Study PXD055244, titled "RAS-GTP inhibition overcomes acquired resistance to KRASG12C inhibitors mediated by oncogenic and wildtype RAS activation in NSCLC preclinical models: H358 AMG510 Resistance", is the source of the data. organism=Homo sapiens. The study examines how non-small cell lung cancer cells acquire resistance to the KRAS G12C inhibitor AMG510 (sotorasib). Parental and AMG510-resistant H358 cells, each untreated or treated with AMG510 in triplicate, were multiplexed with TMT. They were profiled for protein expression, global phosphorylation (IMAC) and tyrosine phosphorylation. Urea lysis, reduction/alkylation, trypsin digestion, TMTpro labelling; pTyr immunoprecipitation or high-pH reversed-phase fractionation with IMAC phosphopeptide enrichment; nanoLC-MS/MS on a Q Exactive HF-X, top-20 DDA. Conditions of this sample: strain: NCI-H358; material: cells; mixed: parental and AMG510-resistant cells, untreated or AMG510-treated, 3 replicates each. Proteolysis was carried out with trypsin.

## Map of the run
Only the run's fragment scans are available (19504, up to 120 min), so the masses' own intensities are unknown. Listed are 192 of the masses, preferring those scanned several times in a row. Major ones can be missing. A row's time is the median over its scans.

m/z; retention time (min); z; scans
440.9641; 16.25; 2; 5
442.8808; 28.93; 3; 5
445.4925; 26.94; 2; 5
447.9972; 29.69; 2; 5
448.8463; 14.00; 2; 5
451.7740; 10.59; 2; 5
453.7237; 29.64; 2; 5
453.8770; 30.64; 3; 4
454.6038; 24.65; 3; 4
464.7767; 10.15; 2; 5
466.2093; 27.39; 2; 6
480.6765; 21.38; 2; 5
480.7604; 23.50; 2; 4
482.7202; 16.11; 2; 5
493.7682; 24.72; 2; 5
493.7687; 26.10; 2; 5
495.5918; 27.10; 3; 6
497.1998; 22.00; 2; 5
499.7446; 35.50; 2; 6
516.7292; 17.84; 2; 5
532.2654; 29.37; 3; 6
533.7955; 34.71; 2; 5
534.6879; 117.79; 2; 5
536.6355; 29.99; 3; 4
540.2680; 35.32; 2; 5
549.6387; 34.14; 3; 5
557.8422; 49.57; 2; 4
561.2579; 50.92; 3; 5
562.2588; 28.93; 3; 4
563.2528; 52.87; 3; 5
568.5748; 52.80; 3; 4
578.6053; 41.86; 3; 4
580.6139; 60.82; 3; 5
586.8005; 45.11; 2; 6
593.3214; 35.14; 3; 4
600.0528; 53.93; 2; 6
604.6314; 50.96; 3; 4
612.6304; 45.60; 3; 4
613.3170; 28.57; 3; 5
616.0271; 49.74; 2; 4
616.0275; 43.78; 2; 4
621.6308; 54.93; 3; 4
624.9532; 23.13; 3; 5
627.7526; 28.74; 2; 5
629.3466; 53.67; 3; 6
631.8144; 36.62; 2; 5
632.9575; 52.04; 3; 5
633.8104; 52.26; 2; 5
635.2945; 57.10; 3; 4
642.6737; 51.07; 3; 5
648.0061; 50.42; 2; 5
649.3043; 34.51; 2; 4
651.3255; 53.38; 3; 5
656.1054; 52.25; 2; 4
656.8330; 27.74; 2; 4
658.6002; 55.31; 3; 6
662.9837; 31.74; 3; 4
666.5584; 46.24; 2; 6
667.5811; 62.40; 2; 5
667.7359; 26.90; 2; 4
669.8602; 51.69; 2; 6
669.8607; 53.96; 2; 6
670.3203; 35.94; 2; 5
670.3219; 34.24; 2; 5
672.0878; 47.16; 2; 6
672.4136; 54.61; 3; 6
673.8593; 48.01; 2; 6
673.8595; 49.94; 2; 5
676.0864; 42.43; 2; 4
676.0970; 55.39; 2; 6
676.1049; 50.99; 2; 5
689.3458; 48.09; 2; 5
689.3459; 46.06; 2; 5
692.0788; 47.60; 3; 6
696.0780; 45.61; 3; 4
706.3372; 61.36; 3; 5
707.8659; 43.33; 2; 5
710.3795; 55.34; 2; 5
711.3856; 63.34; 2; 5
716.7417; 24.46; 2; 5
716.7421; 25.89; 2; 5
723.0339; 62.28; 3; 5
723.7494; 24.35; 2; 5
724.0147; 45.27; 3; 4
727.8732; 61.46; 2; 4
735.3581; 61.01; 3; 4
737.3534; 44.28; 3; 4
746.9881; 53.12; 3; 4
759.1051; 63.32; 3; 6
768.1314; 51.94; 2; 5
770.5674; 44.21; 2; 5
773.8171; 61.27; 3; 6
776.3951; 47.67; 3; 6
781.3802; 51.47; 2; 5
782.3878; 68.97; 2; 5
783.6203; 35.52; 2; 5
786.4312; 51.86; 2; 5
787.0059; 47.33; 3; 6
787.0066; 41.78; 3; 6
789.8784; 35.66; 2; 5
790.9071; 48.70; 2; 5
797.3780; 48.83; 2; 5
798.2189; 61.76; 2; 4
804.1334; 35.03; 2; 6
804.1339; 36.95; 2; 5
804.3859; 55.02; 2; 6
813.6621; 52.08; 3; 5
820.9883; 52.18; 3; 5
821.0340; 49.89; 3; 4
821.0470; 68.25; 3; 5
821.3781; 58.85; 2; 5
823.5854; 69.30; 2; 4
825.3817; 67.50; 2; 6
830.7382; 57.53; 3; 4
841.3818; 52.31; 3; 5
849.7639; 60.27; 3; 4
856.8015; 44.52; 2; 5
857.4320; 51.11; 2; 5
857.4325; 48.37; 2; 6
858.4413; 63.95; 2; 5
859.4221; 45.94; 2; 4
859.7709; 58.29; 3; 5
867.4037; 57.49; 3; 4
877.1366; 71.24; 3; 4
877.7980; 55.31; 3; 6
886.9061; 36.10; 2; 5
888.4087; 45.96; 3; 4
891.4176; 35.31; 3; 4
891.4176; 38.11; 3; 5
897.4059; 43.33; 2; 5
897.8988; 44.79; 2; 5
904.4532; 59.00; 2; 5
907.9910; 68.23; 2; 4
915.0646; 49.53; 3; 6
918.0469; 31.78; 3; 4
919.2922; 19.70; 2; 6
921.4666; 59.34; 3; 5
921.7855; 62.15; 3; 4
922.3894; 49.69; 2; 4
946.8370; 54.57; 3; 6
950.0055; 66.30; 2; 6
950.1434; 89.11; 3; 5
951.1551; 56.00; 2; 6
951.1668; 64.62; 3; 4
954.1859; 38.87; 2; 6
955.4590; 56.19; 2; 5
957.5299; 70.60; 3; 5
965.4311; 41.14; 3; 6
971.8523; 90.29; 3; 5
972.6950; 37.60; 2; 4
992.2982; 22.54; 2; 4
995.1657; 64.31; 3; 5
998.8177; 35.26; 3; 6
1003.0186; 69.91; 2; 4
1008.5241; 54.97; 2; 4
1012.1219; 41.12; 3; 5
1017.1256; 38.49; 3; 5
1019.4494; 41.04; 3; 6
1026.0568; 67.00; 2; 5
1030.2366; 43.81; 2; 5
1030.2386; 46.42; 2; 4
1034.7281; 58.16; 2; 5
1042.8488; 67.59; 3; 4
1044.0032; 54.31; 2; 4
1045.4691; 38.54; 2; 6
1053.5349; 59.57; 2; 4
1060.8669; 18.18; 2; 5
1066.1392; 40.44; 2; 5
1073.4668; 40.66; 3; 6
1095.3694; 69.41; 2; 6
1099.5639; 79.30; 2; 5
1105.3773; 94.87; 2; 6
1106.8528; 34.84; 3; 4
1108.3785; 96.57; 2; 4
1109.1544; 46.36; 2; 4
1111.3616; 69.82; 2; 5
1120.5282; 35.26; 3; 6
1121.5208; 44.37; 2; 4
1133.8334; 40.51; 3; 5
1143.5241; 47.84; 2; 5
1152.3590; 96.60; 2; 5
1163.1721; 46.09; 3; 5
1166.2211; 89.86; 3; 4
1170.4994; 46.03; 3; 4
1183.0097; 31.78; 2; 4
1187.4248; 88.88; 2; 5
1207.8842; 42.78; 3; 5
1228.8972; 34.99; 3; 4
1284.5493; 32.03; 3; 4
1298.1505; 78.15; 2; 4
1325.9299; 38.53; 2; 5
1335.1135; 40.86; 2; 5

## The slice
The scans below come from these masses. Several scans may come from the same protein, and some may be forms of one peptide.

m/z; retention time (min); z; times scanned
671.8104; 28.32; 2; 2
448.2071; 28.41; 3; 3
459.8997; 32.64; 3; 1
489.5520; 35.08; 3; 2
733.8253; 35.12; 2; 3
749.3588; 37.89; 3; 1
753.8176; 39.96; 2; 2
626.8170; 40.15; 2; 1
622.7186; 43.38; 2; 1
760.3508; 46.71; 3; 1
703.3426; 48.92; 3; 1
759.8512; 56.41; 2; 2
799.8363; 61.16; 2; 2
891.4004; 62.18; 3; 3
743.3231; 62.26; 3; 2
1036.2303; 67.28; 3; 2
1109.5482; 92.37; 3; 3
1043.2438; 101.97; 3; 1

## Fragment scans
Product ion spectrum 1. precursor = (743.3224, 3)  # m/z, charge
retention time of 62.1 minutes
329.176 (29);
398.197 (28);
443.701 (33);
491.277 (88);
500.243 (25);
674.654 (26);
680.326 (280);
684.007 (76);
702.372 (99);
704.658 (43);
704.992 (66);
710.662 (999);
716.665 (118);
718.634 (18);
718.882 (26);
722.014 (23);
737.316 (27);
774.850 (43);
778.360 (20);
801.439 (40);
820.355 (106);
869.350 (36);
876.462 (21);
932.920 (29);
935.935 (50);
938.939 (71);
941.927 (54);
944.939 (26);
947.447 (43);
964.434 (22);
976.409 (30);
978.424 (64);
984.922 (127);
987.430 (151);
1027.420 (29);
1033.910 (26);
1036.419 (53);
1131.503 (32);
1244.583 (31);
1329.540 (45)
Proposed peptide: [TMTpro]-GEPNVSY[Phospho]IC[Carbamidomethyl]S[Phospho]RYYR
Probability correct: 85%
Also possible: [TMTpro]-GEPNVS[Phospho]YIC[Carbamidomethyl]S[Phospho]RYYR (5%)
From: Glycogen synthase kinase-3 beta (GSK3B, P49841) (or a close relative)
What each peak is, taking the likeliest candidate: 329.176 [y4(2+)] | 443.701 [y6-H3PO4(2+)] | 491.277 [b2] | 500.243 [y7-H3PO4(2+)] | 702.372 [b4] | 710.662 [prec-H3PO4(3+)] | 737.316 [prec-H2O(3+)] | 801.439 [b5] | 820.355 [y12-H3PO4(2+)] | 869.350 [y12(2+)] | 1027.420 [b13(2+)] | 1131.503 [b7] | 1244.583 [b8] | 1329.540 [y9-H3PO4]

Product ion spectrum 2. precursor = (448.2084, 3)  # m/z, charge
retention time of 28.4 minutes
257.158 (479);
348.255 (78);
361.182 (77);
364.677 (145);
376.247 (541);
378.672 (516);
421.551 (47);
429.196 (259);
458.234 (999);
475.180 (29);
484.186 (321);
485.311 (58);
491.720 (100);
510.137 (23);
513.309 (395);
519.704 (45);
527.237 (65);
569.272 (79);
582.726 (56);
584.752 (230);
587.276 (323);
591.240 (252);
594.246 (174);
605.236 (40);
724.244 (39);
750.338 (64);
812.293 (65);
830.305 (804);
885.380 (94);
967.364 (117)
Proposed peptide: [TMTpro]-AHY[Phospho]EPADR
Probability correct: 99%
From: Mitogen-activated protein kinase kinase kinase kinase 4 (MAP4K4, O95819)
What each peak is: 257.158 [b2(2+)] | 348.255 [a1] | 361.182 [y3] | 376.247 [b1] | 378.672 [b3(2+)] | 458.234 [y4] | 475.180 [y7-H2O(2+)] | 484.186 [y7(2+)] | 485.311 [a2] | 491.720 [b5(2+)] | 510.137 [internal HY[Phospho]E] | 513.309 [b2] | 527.237 [b6(2+)] | 569.272 [y5-H2O] | 584.752 [b7(2+)] | 587.276 [y5] | 812.293 [y6-H2O] | 830.305 [y6] | 885.380 [b4] | 967.364 [y7]

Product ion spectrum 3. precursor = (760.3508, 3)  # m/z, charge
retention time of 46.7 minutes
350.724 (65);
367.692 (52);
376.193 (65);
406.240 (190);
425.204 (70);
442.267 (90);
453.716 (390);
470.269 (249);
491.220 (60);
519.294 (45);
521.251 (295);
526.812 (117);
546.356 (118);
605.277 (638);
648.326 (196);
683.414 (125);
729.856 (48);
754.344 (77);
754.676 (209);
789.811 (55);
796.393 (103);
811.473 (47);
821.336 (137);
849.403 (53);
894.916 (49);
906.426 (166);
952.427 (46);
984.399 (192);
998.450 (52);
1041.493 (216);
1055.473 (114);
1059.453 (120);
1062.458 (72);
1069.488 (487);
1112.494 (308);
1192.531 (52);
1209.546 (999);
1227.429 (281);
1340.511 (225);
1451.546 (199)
Proposed peptide: [TMTpro]-LQHQQLY[Phospho]YSQDDSNR
Probability correct: 98%
From: Plakophilin-4 (PKP4, Q99569)
What each peak is: 376.193 [y3] | 406.240 [b4(2+)] | 470.269 [b5(2+)] | 491.220 [y4] | 526.812 [b6(2+)] | 546.356 [b2] | 648.326 [b7(2+)] | 683.414 [b3] | 729.856 [b8(2+)] | 754.344 [prec-H2O(3+)] | 754.676 [prec-NH3(3+)] | 789.811 [y12-H2O(2+)] | 811.473 [b4] | 821.336 [y7] | 894.916 [b11(2+)] | 952.427 [b12(2+)] | 984.399 [y8] | 1227.429 [y9] | 1340.511 [y10] | 1451.546 [y11-NH3]

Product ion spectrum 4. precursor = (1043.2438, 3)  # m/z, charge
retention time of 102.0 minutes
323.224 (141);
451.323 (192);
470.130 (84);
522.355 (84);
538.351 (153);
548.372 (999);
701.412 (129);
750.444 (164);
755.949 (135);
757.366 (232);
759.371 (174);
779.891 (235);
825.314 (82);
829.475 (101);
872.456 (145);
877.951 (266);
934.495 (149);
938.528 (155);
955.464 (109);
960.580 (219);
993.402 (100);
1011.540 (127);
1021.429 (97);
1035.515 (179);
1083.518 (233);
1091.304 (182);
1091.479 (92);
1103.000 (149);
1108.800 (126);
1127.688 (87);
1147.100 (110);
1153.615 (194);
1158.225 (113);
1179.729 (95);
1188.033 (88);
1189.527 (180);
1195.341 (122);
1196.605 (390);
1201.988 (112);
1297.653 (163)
Proposed peptide: [TMTpro]-AQFVPLPVSVSVEFAVAATDC[Carbamidomethyl]IAK[TMTpro]
Probability correct: 90%
From: Alpha-2-HS-glycoprotein (AHSG, P12763, Bos taurus), a common contaminant
What each peak is: 451.323 [y1] | 522.355 [y2] | 750.444 [b4] | 934.495 [y15-NH3(2+)] | 960.580 [b6] | 1011.540 [y6] | 1153.615 [y8]

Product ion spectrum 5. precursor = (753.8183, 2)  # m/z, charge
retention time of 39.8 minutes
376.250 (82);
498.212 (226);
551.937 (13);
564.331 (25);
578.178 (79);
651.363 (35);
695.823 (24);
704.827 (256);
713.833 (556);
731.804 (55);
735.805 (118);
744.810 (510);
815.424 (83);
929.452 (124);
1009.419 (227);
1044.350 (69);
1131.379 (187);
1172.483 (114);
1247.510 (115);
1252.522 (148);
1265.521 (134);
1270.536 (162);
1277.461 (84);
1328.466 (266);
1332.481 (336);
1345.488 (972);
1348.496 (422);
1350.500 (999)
Proposed peptide: [TMTpro]-ASTSY[Phospho]DYC[Carbamidomethyl]R
Probability correct: 65%
Also possible: [TMTpro]-ASTSYDY[Phospho]C[Carbamidomethyl]R (30%)
From: Bone marrow stromal antigen 2 (BST2, Q10589)
What each peak is, taking the likeliest candidate: 376.250 [b1] | 498.212 [y3] | 564.331 [b3] | 651.363 [b4] | 704.827 [prec-H3PO4(2+)] | 744.810 [prec-H2O(2+)] | 1009.419 [b6] | 1044.350 [y7] | 1131.379 [y8] | 1172.483 [b7]

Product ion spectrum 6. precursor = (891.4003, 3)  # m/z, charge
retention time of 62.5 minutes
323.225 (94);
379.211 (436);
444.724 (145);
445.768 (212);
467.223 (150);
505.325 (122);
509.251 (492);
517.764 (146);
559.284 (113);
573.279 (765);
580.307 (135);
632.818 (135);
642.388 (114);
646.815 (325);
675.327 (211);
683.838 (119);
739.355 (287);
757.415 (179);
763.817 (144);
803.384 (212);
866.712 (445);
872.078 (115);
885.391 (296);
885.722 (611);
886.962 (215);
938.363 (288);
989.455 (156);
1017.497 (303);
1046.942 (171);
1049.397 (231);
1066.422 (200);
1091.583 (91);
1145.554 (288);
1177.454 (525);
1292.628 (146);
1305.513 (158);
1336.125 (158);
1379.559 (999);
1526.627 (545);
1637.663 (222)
Proposed peptide: [TMTpro]-TVHDMEQFGQQQY[Phospho]DIYER via the M+1 peak
Probability correct: 95%
From: Plakophilin-4 (PKP4, Q99569)
What each peak is: 379.211 [b4(2+)] | 467.223 [y3] | 505.325 [b2] | 509.251 [b6(2+)] | 573.279 [b7(2+)] | 580.307 [y4] | 642.388 [b3] | 646.815 [b8(2+)] | 675.327 [b9(2+)] | 739.355 [b10(2+)] | 757.415 [b4] | 763.817 [y11(2+)] | 803.384 [b11(2+)] | 885.391 [prec-NH3(3+)] | 885.722 [prec-NH3(3+) isotope] | 938.363 [y6] | 1017.497 [b6] | 1049.397 [y7-NH3] | 1066.422 [y7] | 1145.554 [b7] | 1177.454 [y8-NH3] | 1292.628 [b8] | 1305.513 [y9-NH3] | 1379.559 [y10] | 1526.627 [y11] | 1637.663 [y12-NH3]

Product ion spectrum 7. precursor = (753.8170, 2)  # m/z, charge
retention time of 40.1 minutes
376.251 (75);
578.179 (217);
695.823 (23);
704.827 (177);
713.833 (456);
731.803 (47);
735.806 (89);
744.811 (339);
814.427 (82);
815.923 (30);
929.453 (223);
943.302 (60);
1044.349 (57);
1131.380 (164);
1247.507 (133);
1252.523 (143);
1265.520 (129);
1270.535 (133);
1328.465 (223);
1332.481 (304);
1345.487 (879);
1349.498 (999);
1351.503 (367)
Proposed peptide: [TMTpro]-ASTSYDY[Phospho]C[Carbamidomethyl]R
Probability correct: 99%
From: Bone marrow stromal antigen 2 (BST2, Q10589)
What each peak is: 376.251 [b1] | 578.179 [y3] | 704.827 [prec-H3PO4(2+)] | 744.811 [prec-H2O(2+)] | 814.427 [b5] | 929.453 [b6] | 943.302 [y6] | 1044.349 [y7] | 1131.380 [y8]

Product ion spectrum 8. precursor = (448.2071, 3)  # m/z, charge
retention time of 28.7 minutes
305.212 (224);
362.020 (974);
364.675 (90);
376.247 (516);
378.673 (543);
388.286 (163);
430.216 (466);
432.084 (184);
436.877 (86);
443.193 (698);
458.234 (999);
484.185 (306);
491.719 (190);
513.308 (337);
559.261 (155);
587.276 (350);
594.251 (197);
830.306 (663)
Same precursor as scan 2 and at about the same time. The peaks in common include scan 2's b1, b2, b3(2+), b5(2+), y4, y5, y6 and y7(2+).
Proposed peptide: [TMTpro]-AHY[Phospho]EPADR
Probability correct: 95%
From: Mitogen-activated protein kinase kinase kinase kinase 4 (MAP4K4, O95819)
What each peak is: 305.212 [intact tag] | 376.247 [b1] | 378.673 [b3(2+)] | 443.193 [b4(2+)] | 458.234 [y4] | 484.185 [y7(2+)] | 491.719 [b5(2+)] | 513.308 [b2] | 587.276 [y5] | 830.306 [y6]

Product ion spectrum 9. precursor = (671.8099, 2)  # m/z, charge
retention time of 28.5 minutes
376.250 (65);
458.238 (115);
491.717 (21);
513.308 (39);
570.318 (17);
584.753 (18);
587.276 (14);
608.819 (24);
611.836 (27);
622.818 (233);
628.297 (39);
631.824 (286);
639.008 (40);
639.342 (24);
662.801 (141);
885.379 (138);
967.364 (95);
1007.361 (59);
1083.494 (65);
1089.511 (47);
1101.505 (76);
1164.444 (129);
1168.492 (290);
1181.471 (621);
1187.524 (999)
The same neutral mass as scan 2, in a different charge state and at about the same time. Recurring here: scan 2's b1, b2, b4, b5(2+), b7(2+), y4, y5 and y7.
Proposed peptide: [TMTpro]-AHY[Phospho]EPADR
Probability correct: 99%
From: Mitogen-activated protein kinase kinase kinase kinase 4 (MAP4K4, O95819)
What each peak is: 376.250 [b1] | 458.238 [y4] | 491.717 [b5(2+)] | 513.308 [b2] | 584.753 [b7(2+)] | 587.276 [y5] | 622.818 [prec-H3PO4(2+)] | 662.801 [prec-H2O(2+)] | 885.379 [b4] | 967.364 [y7] | 1168.492 [b7]

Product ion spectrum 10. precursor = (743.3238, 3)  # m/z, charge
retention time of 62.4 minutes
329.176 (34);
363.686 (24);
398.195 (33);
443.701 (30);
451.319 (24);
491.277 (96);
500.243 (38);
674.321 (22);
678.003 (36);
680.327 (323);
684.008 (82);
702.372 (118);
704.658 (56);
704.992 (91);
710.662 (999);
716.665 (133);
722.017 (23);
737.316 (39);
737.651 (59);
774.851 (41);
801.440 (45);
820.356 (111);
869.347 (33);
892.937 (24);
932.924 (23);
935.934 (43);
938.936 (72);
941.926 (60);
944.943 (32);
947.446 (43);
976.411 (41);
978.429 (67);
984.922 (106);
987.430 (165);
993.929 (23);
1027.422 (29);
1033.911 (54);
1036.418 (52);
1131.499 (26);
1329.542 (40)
The same precursor as scan 1 and at about the same time. The peaks in common include scan 1's b2, b4, b5, b7, b13(2+), y4(2+) and y12(2+).
Proposed peptide: [TMTpro]-GEPNVSY[Phospho]IC[Carbamidomethyl]S[Phospho]RYYR
Probability correct: 85%
Also possible: [TMTpro]-GEPNVS[Phospho]YIC[Carbamidomethyl]S[Phospho]RYYR (10%)
From: Glycogen synthase kinase-3 beta (GSK3B, P49841) (or a close relative)
What each peak is, taking the likeliest candidate: 329.176 [y4(2+)] | 363.686 [y5-H3PO4(2+)] | 443.701 [y6-H3PO4(2+)] | 491.277 [b2] | 500.243 [y7-H3PO4(2+)] | 702.372 [b4] | 710.662 [prec-H3PO4(3+)] | 737.316 [prec-H2O(3+)] | 737.651 [prec-NH3(3+)] | 801.440 [b5] | 820.356 [y12-H3PO4(2+)] | 869.347 [y12(2+)] | 978.429 [b13-H3PO4(2+)] | 1027.422 [b13(2+)] | 1131.499 [b7] | 1329.542 [y9-H3PO4]

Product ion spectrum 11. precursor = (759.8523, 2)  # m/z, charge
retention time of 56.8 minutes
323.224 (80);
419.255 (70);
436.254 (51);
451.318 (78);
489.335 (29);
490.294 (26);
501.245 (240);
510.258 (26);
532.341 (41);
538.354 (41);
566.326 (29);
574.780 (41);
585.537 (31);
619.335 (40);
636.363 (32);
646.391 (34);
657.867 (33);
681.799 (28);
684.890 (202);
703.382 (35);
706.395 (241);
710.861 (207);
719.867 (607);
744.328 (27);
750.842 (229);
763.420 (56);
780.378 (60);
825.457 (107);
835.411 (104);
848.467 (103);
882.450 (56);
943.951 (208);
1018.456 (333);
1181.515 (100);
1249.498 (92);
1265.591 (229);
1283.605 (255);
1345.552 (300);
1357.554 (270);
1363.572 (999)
Proposed peptide: [TMTpro]-NLY[Phospho]AGDYYR
Probability correct: 99%
From: Epithelial discoidin domain-containing receptor 1 (DDR1, Q08345)
What each peak is: 419.255 [b1] | 501.245 [y3] | 532.341 [b2] | 710.861 [prec-H3PO4(2+)] | 744.328 [y6] | 750.842 [prec-H2O(2+)] | 1018.456 [b6] | 1181.515 [b7]

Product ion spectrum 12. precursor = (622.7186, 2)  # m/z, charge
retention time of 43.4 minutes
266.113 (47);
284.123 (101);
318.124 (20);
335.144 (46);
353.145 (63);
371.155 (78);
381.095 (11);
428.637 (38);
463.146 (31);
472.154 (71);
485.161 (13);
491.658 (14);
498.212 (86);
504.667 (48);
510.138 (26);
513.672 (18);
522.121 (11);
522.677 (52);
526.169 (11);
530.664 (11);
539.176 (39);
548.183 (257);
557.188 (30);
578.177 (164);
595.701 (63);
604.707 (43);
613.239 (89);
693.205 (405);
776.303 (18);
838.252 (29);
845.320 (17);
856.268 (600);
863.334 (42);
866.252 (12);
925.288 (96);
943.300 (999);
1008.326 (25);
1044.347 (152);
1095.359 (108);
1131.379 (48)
Relative to scan 7, the neutral mass is about 262.20 Da lighter. Recurring here: that scan's y3, y6, y7 and y8.
Proposed peptide: [Acetyl]-ASTSYDY[Phospho]C[Carbamidomethyl]R
Probability correct: 85%
Also possible: [Acetyl]-ASTSY[Phospho]DYC[Carbamidomethyl]R (10%)
From: Bone marrow stromal antigen 2 (BST2, Q10589)
What each peak is, taking the likeliest candidate: 284.123 [b3-H2O] | 318.124 [y2-NH3] | 371.155 [b4-H2O] | 428.637 [y5(2+)] | 463.146 [y6-H2O(2+)] | 472.154 [y6(2+)] | 513.672 [y7-H2O(2+)] | 522.677 [y7(2+)] | 557.188 [y8-H2O(2+)] | 578.177 [y3] | 693.205 [y4] | 838.252 [y5-H2O] | 856.268 [y5] | 925.288 [y6-H2O] | 943.300 [y6] | 1044.347 [y7] | 1131.379 [y8]

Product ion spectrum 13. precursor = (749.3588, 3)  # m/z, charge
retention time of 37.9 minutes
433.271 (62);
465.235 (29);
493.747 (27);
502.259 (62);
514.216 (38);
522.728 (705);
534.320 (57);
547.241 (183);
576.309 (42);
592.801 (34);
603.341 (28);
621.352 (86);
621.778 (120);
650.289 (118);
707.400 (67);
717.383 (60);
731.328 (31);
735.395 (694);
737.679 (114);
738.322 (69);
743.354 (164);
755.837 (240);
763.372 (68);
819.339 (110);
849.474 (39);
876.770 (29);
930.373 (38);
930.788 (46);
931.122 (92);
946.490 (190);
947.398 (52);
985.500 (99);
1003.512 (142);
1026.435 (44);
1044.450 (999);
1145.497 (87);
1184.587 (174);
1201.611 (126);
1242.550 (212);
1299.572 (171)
Proposed peptide: [TMTpro]-QTSNPNGPTPQY[Phospho]QTTAR via the M+1 peak
Probability correct: 99%
From: Plakophilin-4 (PKP4, Q99569)
What each peak is: 433.271 [b1] | 514.216 [y8-NH3(2+)] | 522.728 [y8(2+)] | 534.320 [b2] | 576.309 [y5] | 603.341 [b3-H2O] | 621.352 [b3] | 621.778 [y10(2+)] | 650.289 [y11(2+)] | 707.400 [a4] | 717.383 [b4-H2O] | 735.395 [b4] | 743.354 [prec-NH3(3+)] | 755.837 [y13(2+)] | 819.339 [y6] | 930.373 [y7-NH3] | 946.490 [b6] | 947.398 [y7] | 985.500 [b7-H2O] | 1003.512 [b7] | 1026.435 [y8-H2O] | 1044.450 [y8] | 1145.497 [y9] | 1184.587 [b9-NH3] | 1201.611 [b9] | 1242.550 [y10] | 1299.572 [y11]

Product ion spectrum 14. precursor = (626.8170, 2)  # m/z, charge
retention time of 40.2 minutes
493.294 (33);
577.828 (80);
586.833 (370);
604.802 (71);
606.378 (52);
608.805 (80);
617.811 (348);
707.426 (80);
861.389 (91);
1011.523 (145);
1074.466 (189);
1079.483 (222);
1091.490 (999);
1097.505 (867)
Proposed peptide: [TMTpro]-STLTY[Phospho]QR
Probability correct: 99%
From: Plakophilin-4 (PKP4, Q99569)
What each peak is: 493.294 [b2] | 577.828 [prec-H3PO4(2+)] | 606.378 [b3] | 617.811 [prec-H2O(2+)] | 707.426 [b4] | 861.389 [y6]

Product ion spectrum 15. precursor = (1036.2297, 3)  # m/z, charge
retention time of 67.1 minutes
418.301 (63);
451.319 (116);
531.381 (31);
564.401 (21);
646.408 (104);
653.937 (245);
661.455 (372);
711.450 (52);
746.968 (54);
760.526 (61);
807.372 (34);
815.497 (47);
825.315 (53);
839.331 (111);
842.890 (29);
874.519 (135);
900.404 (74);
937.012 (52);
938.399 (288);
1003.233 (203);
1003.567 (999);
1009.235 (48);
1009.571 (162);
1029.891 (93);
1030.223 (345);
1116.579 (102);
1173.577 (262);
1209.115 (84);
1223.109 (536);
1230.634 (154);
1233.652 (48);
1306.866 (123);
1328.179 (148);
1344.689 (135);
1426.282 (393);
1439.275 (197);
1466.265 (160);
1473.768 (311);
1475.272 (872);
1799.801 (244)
Proposed peptide: [TMTpro]-LLDIDETEY[Phospho]HADGGK[TMTpro]VPIK[TMTpro] via the M+1 peak
Probability correct: 99%
From: Receptor tyrosine-protein kinase erbB-2 (ERBB2, P04626)
What each peak is: 418.301 [b1] | 451.319 [y1] | 531.381 [b2] | 564.401 [y2] | 646.408 [b3] | 653.937 [y7(2+)] | 661.455 [y3] | 711.450 [y8(2+)] | 746.968 [y9(2+)] | 760.526 [y4] | 807.372 [b10(2+)] | 815.497 [y10(2+)] | 842.890 [b11(2+)] | 874.519 [b5] | 900.404 [b12(2+)] | 937.012 [y11(2+)] | 1003.233 [prec-H3PO4(3+)] | 1003.567 [b6] | 1029.891 [prec-H2O(3+)] | 1030.223 [prec-NH3(3+)] | 1116.579 [y14(2+)] | 1173.577 [b15(2+)] | 1223.109 [b16(2+)] | 1230.634 [y16(2+)] | 1233.652 [b8] | 1306.866 [y7] | 1328.179 [b18(2+)] | 1344.689 [y18(2+)] | 1799.801 [b12]

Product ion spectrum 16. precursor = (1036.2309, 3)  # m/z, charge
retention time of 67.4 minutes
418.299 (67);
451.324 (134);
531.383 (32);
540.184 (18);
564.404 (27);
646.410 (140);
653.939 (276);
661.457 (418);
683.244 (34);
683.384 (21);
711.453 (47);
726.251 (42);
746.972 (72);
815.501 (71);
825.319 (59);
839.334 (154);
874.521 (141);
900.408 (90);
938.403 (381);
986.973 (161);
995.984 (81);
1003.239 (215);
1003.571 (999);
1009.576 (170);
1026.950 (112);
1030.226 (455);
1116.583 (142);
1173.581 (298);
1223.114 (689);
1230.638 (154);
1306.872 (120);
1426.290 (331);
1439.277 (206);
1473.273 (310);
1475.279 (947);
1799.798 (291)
Proposed peptide: [TMTpro]-LLDIDETEY[Phospho]HADGGK[TMTpro]VPIK[TMTpro] via the M+1 peak
Probability correct: 99%
From: Receptor tyrosine-protein kinase erbB-2 (ERBB2, P04626)
What each peak is: 418.299 [b1] | 451.324 [y1] | 531.383 [b2] | 564.404 [y2] | 646.410 [b3] | 653.939 [y7(2+)] | 661.457 [y3] | 711.453 [y8(2+)] | 746.972 [y9(2+)] | 815.501 [y10(2+)] | 874.521 [b5] | 900.408 [b12(2+)] | 1003.239 [prec-H3PO4(3+)] | 1003.571 [b6] | 1030.226 [prec-NH3(3+)] | 1116.583 [y14(2+)] | 1173.581 [b15(2+)] | 1223.114 [b16(2+)] | 1230.638 [y16(2+)] | 1306.872 [y7] | 1799.798 [b12]

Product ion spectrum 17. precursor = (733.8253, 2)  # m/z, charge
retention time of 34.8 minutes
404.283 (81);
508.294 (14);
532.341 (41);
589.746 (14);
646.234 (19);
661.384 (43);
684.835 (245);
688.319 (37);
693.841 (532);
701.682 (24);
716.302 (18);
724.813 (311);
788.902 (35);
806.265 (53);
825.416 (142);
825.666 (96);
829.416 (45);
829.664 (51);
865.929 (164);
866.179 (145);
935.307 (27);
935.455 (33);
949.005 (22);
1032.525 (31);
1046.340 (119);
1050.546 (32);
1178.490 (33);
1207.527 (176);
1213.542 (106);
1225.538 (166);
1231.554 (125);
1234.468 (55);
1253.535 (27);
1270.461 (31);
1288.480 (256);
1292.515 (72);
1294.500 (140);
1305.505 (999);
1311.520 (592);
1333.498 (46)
Proposed peptide: [TMTpro]-VQEC[Carbamidomethyl]NY[Phospho]NR
Probability correct: 99%
From: Plakophilin-4 (PKP4, Q99569)
What each peak is: 404.283 [b1] | 532.341 [b2] | 646.234 [y4] | 661.384 [b3] | 684.835 [prec-H3PO4(2+)] | 724.813 [prec-H2O(2+)] | 806.265 [y5] | 935.307 [y6] | 935.455 [b5] | 1046.340 [y7-NH3] | 1178.490 [b6]

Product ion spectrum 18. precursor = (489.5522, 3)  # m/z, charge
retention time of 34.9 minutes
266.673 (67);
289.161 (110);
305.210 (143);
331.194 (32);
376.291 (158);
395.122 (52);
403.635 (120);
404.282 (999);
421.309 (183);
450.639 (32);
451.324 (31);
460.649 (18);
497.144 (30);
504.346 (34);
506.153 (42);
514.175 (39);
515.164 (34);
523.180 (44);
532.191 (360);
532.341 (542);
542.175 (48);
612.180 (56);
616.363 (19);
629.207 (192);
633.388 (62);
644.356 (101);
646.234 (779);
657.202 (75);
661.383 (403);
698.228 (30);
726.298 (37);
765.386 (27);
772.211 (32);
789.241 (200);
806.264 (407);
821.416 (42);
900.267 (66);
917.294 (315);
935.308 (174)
Same neutral mass as scan 17, at another charge and at about the same time. Shared peaks include scan 17's b1, b2, b3, y4, y5 and y6.
Proposed peptide: [TMTpro]-VQEC[Carbamidomethyl]NY[Phospho]NR
Probability correct: 99%
From: Plakophilin-4 (PKP4, Q99569)
What each peak is: 289.161 [y2] | 376.291 [a1] | 395.122 [y5-NH3(2+)] | 403.635 [y5(2+)] | 404.282 [b1] | 504.346 [a2] | 515.164 [y3-NH3] | 523.180 [y7-H2O(2+)] | 532.191 [y3] | 532.341 [b2] | 629.207 [y4-NH3] | 633.388 [a3] | 644.356 [b3-NH3] | 646.234 [y4] | 661.383 [b3] | 789.241 [y5-NH3] | 806.264 [y5] | 821.416 [b4] | 917.294 [y6-H2O] | 935.308 [y6]

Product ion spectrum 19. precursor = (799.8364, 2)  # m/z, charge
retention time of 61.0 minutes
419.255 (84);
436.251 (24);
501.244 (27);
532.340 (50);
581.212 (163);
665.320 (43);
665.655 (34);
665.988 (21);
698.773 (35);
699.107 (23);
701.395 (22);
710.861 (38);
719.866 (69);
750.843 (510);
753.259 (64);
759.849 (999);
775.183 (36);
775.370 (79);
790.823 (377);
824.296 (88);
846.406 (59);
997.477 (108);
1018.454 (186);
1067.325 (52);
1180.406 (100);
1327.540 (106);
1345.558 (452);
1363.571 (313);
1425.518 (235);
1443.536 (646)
Against scan 11, the neutral mass is about 79.97 Da heavier. Shared peaks include that scan's b1, b2 and b6. Moved by the same mass: scan 11's y3 to 581.212, y6 to 824.296.
Proposed peptide: [TMTpro]-NLY[Phospho]AGDY[Phospho]YR
Probability correct: 55%
Also possible: [TMTpro]-NLY[Phospho]AGDYY[Phospho]R (45%)
From: Epithelial discoidin domain-containing receptor 1 (DDR1, Q08345)
What each peak is, taking the likeliest candidate: 419.255 [b1] | 532.340 [b2] | 581.212 [y3] | 750.843 [prec-H3PO4(2+)] | 753.259 [y5] | 775.370 [b3] | 790.823 [prec-H2O(2+)] | 824.296 [y6] | 846.406 [b4] | 1018.454 [b6] | 1067.325 [y7] | 1180.406 [y8]

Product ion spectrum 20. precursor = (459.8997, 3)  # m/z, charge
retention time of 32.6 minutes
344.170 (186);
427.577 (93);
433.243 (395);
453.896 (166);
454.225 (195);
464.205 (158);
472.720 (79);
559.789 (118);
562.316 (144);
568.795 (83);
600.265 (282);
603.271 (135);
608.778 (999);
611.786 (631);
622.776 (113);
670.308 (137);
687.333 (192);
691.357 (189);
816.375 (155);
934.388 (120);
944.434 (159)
Proposed peptide: [TMTpro]-EQEY[Phospho]IRR
Probability correct: 98%
From: Mitogen-activated protein kinase kinase kinase kinase 4 (MAP4K4, O95819) (or a close relative)
What each peak is: 344.170 [y4(2+)] | 453.896 [prec-H2O(3+)] | 454.225 [prec-NH3(3+)] | 464.205 [y6-NH3(2+)] | 472.720 [y6(2+)] | 562.316 [b2] | 670.308 [y4-NH3] | 687.333 [y4] | 691.357 [b3] | 816.375 [y5] | 934.388 [b4] | 944.434 [y6]

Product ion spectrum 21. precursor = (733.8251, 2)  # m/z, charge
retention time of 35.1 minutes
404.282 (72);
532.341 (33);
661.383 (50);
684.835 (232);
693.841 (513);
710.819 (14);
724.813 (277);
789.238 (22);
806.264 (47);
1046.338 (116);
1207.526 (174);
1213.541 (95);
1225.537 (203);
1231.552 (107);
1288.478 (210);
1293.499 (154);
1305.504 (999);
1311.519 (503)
Same precursor as scan 17 and at about the same time. Shared peaks include that scan's b1, b2, b3 and y5.
Proposed peptide: [TMTpro]-VQEC[Carbamidomethyl]NY[Phospho]NR
Probability correct: 90%
From: Plakophilin-4 (PKP4, Q99569)
What each peak is: 404.282 [b1] | 532.341 [b2] | 661.383 [b3] | 684.835 [prec-H3PO4(2+)] | 724.813 [prec-H2O(2+)] | 789.238 [y5-NH3] | 806.264 [y5] | 1046.338 [y7-NH3]

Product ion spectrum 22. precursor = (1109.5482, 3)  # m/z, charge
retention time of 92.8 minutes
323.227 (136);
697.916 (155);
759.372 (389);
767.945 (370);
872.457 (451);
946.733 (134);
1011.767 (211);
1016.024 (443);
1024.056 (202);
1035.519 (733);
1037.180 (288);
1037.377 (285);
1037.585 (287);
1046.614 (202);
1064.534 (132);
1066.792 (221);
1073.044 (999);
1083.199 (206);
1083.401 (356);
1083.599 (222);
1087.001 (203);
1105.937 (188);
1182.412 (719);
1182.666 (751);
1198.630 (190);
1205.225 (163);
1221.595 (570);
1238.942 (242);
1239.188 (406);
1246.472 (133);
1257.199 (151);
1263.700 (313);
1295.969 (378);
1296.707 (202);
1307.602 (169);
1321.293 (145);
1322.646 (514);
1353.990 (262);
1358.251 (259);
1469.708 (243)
Proposed peptide: [TMTpro]-GAPPSTFK[TMTpro]GT[Phospho]PTAENPEY[Phospho]LGLDVPV via the M+1 peak
Probability correct: 50%
Also possible: [TMTpro]-GAPPS[Phospho]TFK[TMTpro]GTPTAENPEY[Phospho]LGLDVPV via the M+1 peak (5%); other (45%)
From: Receptor tyrosine-protein kinase erbB-2 (ERBB2, P04626), if the peptide is right
What each peak is, taking the likeliest candidate: 697.916 [b8(2+)] | 767.945 [b10-H3PO4(2+)] | 1016.024 [b14(2+)] | 1024.056 [b15-H3PO4(2+)] | 1064.534 [b15-NH3(2+)] | 1073.044 [b15(2+)] | 1307.602 [b18(2+)]

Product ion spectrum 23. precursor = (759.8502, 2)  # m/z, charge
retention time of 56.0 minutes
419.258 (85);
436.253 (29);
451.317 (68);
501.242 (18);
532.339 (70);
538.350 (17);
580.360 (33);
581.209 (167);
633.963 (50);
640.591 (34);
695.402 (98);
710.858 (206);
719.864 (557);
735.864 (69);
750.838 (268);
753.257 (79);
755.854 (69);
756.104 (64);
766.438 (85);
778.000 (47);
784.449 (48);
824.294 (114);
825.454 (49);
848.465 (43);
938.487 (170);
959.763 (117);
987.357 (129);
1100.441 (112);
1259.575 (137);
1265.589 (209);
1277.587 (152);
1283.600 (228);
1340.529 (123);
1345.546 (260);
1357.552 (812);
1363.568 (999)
Proposed peptide: [TMTpro]-NLYAGDY[Phospho]YR
Probability correct: 50%
Also possible: [TMTpro]-NLYAGDYY[Phospho]R (50%)
From: Epithelial discoidin domain-containing receptor 1 (DDR1, Q08345)
What each peak is, taking the likeliest candidate: 419.258 [b1] | 532.339 [b2] | 581.209 [y3] | 695.402 [b3] | 710.858 [prec-H3PO4(2+)] | 750.838 [prec-H2O(2+)] | 753.257 [y5] | 766.438 [b4] | 824.294 [y6] | 938.487 [b6] | 987.357 [y7] | 1100.441 [y8]

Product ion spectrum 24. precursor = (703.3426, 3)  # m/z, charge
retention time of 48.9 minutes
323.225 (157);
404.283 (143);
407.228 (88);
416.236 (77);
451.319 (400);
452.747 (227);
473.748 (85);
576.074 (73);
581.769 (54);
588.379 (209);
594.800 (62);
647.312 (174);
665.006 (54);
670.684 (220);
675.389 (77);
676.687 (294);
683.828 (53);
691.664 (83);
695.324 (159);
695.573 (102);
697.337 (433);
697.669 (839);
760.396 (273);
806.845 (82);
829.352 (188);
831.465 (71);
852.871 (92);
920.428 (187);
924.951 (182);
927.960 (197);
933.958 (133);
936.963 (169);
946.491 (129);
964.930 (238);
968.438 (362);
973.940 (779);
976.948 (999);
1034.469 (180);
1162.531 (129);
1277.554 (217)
Proposed peptide: [TMTpro]-VY[Phospho]LC[Carbamidomethyl]NQDENHK[TMTpro]
Probability correct: 99%
From: Desmocollin-2 (DSC2, Q02487)
What each peak is: 404.283 [b1] | 407.228 [y4-H2O(2+)] | 416.236 [y4(2+)] | 451.319 [y1] | 473.748 [y5(2+)] | 588.379 [y2] | 594.800 [y7(2+)] | 647.312 [b2] | 670.684 [prec-H3PO4(3+)] | 697.337 [prec-H2O(3+)] | 697.669 [prec-NH3(3+)] | 760.396 [b3] | 829.352 [b10(2+)] | 831.465 [y4] | 852.871 [y10(2+)] | 920.428 [b4] | 946.491 [y5] | 1034.469 [b5] | 1162.531 [b6] | 1277.554 [b7]

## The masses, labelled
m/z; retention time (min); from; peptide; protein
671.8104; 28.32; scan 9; [TMTpro]-AHY[Phospho]EPADR; MAP4K4
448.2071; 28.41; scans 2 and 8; [TMTpro]-AHY[Phospho]EPADR; MAP4K4
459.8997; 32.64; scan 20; [TMTpro]-EQEY[Phospho]IRR; MAP4K4 (or a close relative)
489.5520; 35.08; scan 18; [TMTpro]-VQEC[Carbamidomethyl]NY[Phospho]NR; PKP4
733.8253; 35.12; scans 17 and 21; [TMTpro]-VQEC[Carbamidomethyl]NY[Phospho]NR; PKP4
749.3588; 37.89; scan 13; [TMTpro]-QTSNPNGPTPQY[Phospho]QTTAR via the M+1 peak; PKP4
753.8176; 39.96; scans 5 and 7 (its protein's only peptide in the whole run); [TMTpro]-ASTSYDY[Phospho]C[Carbamidomethyl]R; BST2 (rests on one peptide)
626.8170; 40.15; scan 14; [TMTpro]-STLTY[Phospho]QR; PKP4
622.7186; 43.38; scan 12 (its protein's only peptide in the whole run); [Acetyl]-ASTSYDY[Phospho]C[Carbamidomethyl]R (site uncertain); BST2 (rests on one peptide)
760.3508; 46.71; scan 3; [TMTpro]-LQHQQLY[Phospho]YSQDDSNR; PKP4
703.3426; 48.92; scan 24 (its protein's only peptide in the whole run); [TMTpro]-VY[Phospho]LC[Carbamidomethyl]NQDENHK[TMTpro]; DSC2 (rests on one peptide)
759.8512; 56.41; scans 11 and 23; [TMTpro]-NLY[Phospho]AGDYYR; DDR1
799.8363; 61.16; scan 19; [TMTpro]-NLY[Phospho]AGDY[Phospho]YR (site uncertain); DDR1
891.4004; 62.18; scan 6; [TMTpro]-TVHDMEQFGQQQY[Phospho]DIYER via the M+1 peak; PKP4
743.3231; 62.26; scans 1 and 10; [TMTpro]-GEPNVSY[Phospho]IC[Carbamidomethyl]S[Phospho]RYYR (site uncertain); GSK3B (or a close relative)
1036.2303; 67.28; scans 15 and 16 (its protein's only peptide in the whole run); [TMTpro]-LLDIDETEY[Phospho]HADGGK[TMTpro]VPIK[TMTpro] via the M+1 peak; ERBB2 (rests on one peptide)
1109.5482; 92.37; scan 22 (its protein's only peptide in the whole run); [TMTpro]-GAPPSTFK[TMTpro]GT[Phospho]PTAENPEY[Phospho]LGLDVPV via the M+1 peak (uncertain); ERBB2, if the peptide is right (rests on one peptide)
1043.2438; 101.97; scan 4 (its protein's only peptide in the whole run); [TMTpro]-AQFVPLPVSVSVEFAVAATDC[Carbamidomethyl]IAK[TMTpro]; AHSG of Bos taurus, a contaminant (rests on one peptide)

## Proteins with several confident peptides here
- Scans 2, 8, 9 and 20: 2 peptides of Mitogen-activated protein kinase kinase kinase kinase 4 (MAP4K4, O95819). These scans cover residues 464-470 and 558-565 of its 1239 residues. 1 of the peptides could also come from a close relative.
- Scans 3, 6, 13, 14, 17, 18 and 21: 5 peptides of Plakophilin-4 (PKP4, Q99569). These scans cover residues 295-311, 357-374, 461-467, 489-496 and 1109-1123 of its 1192 residues.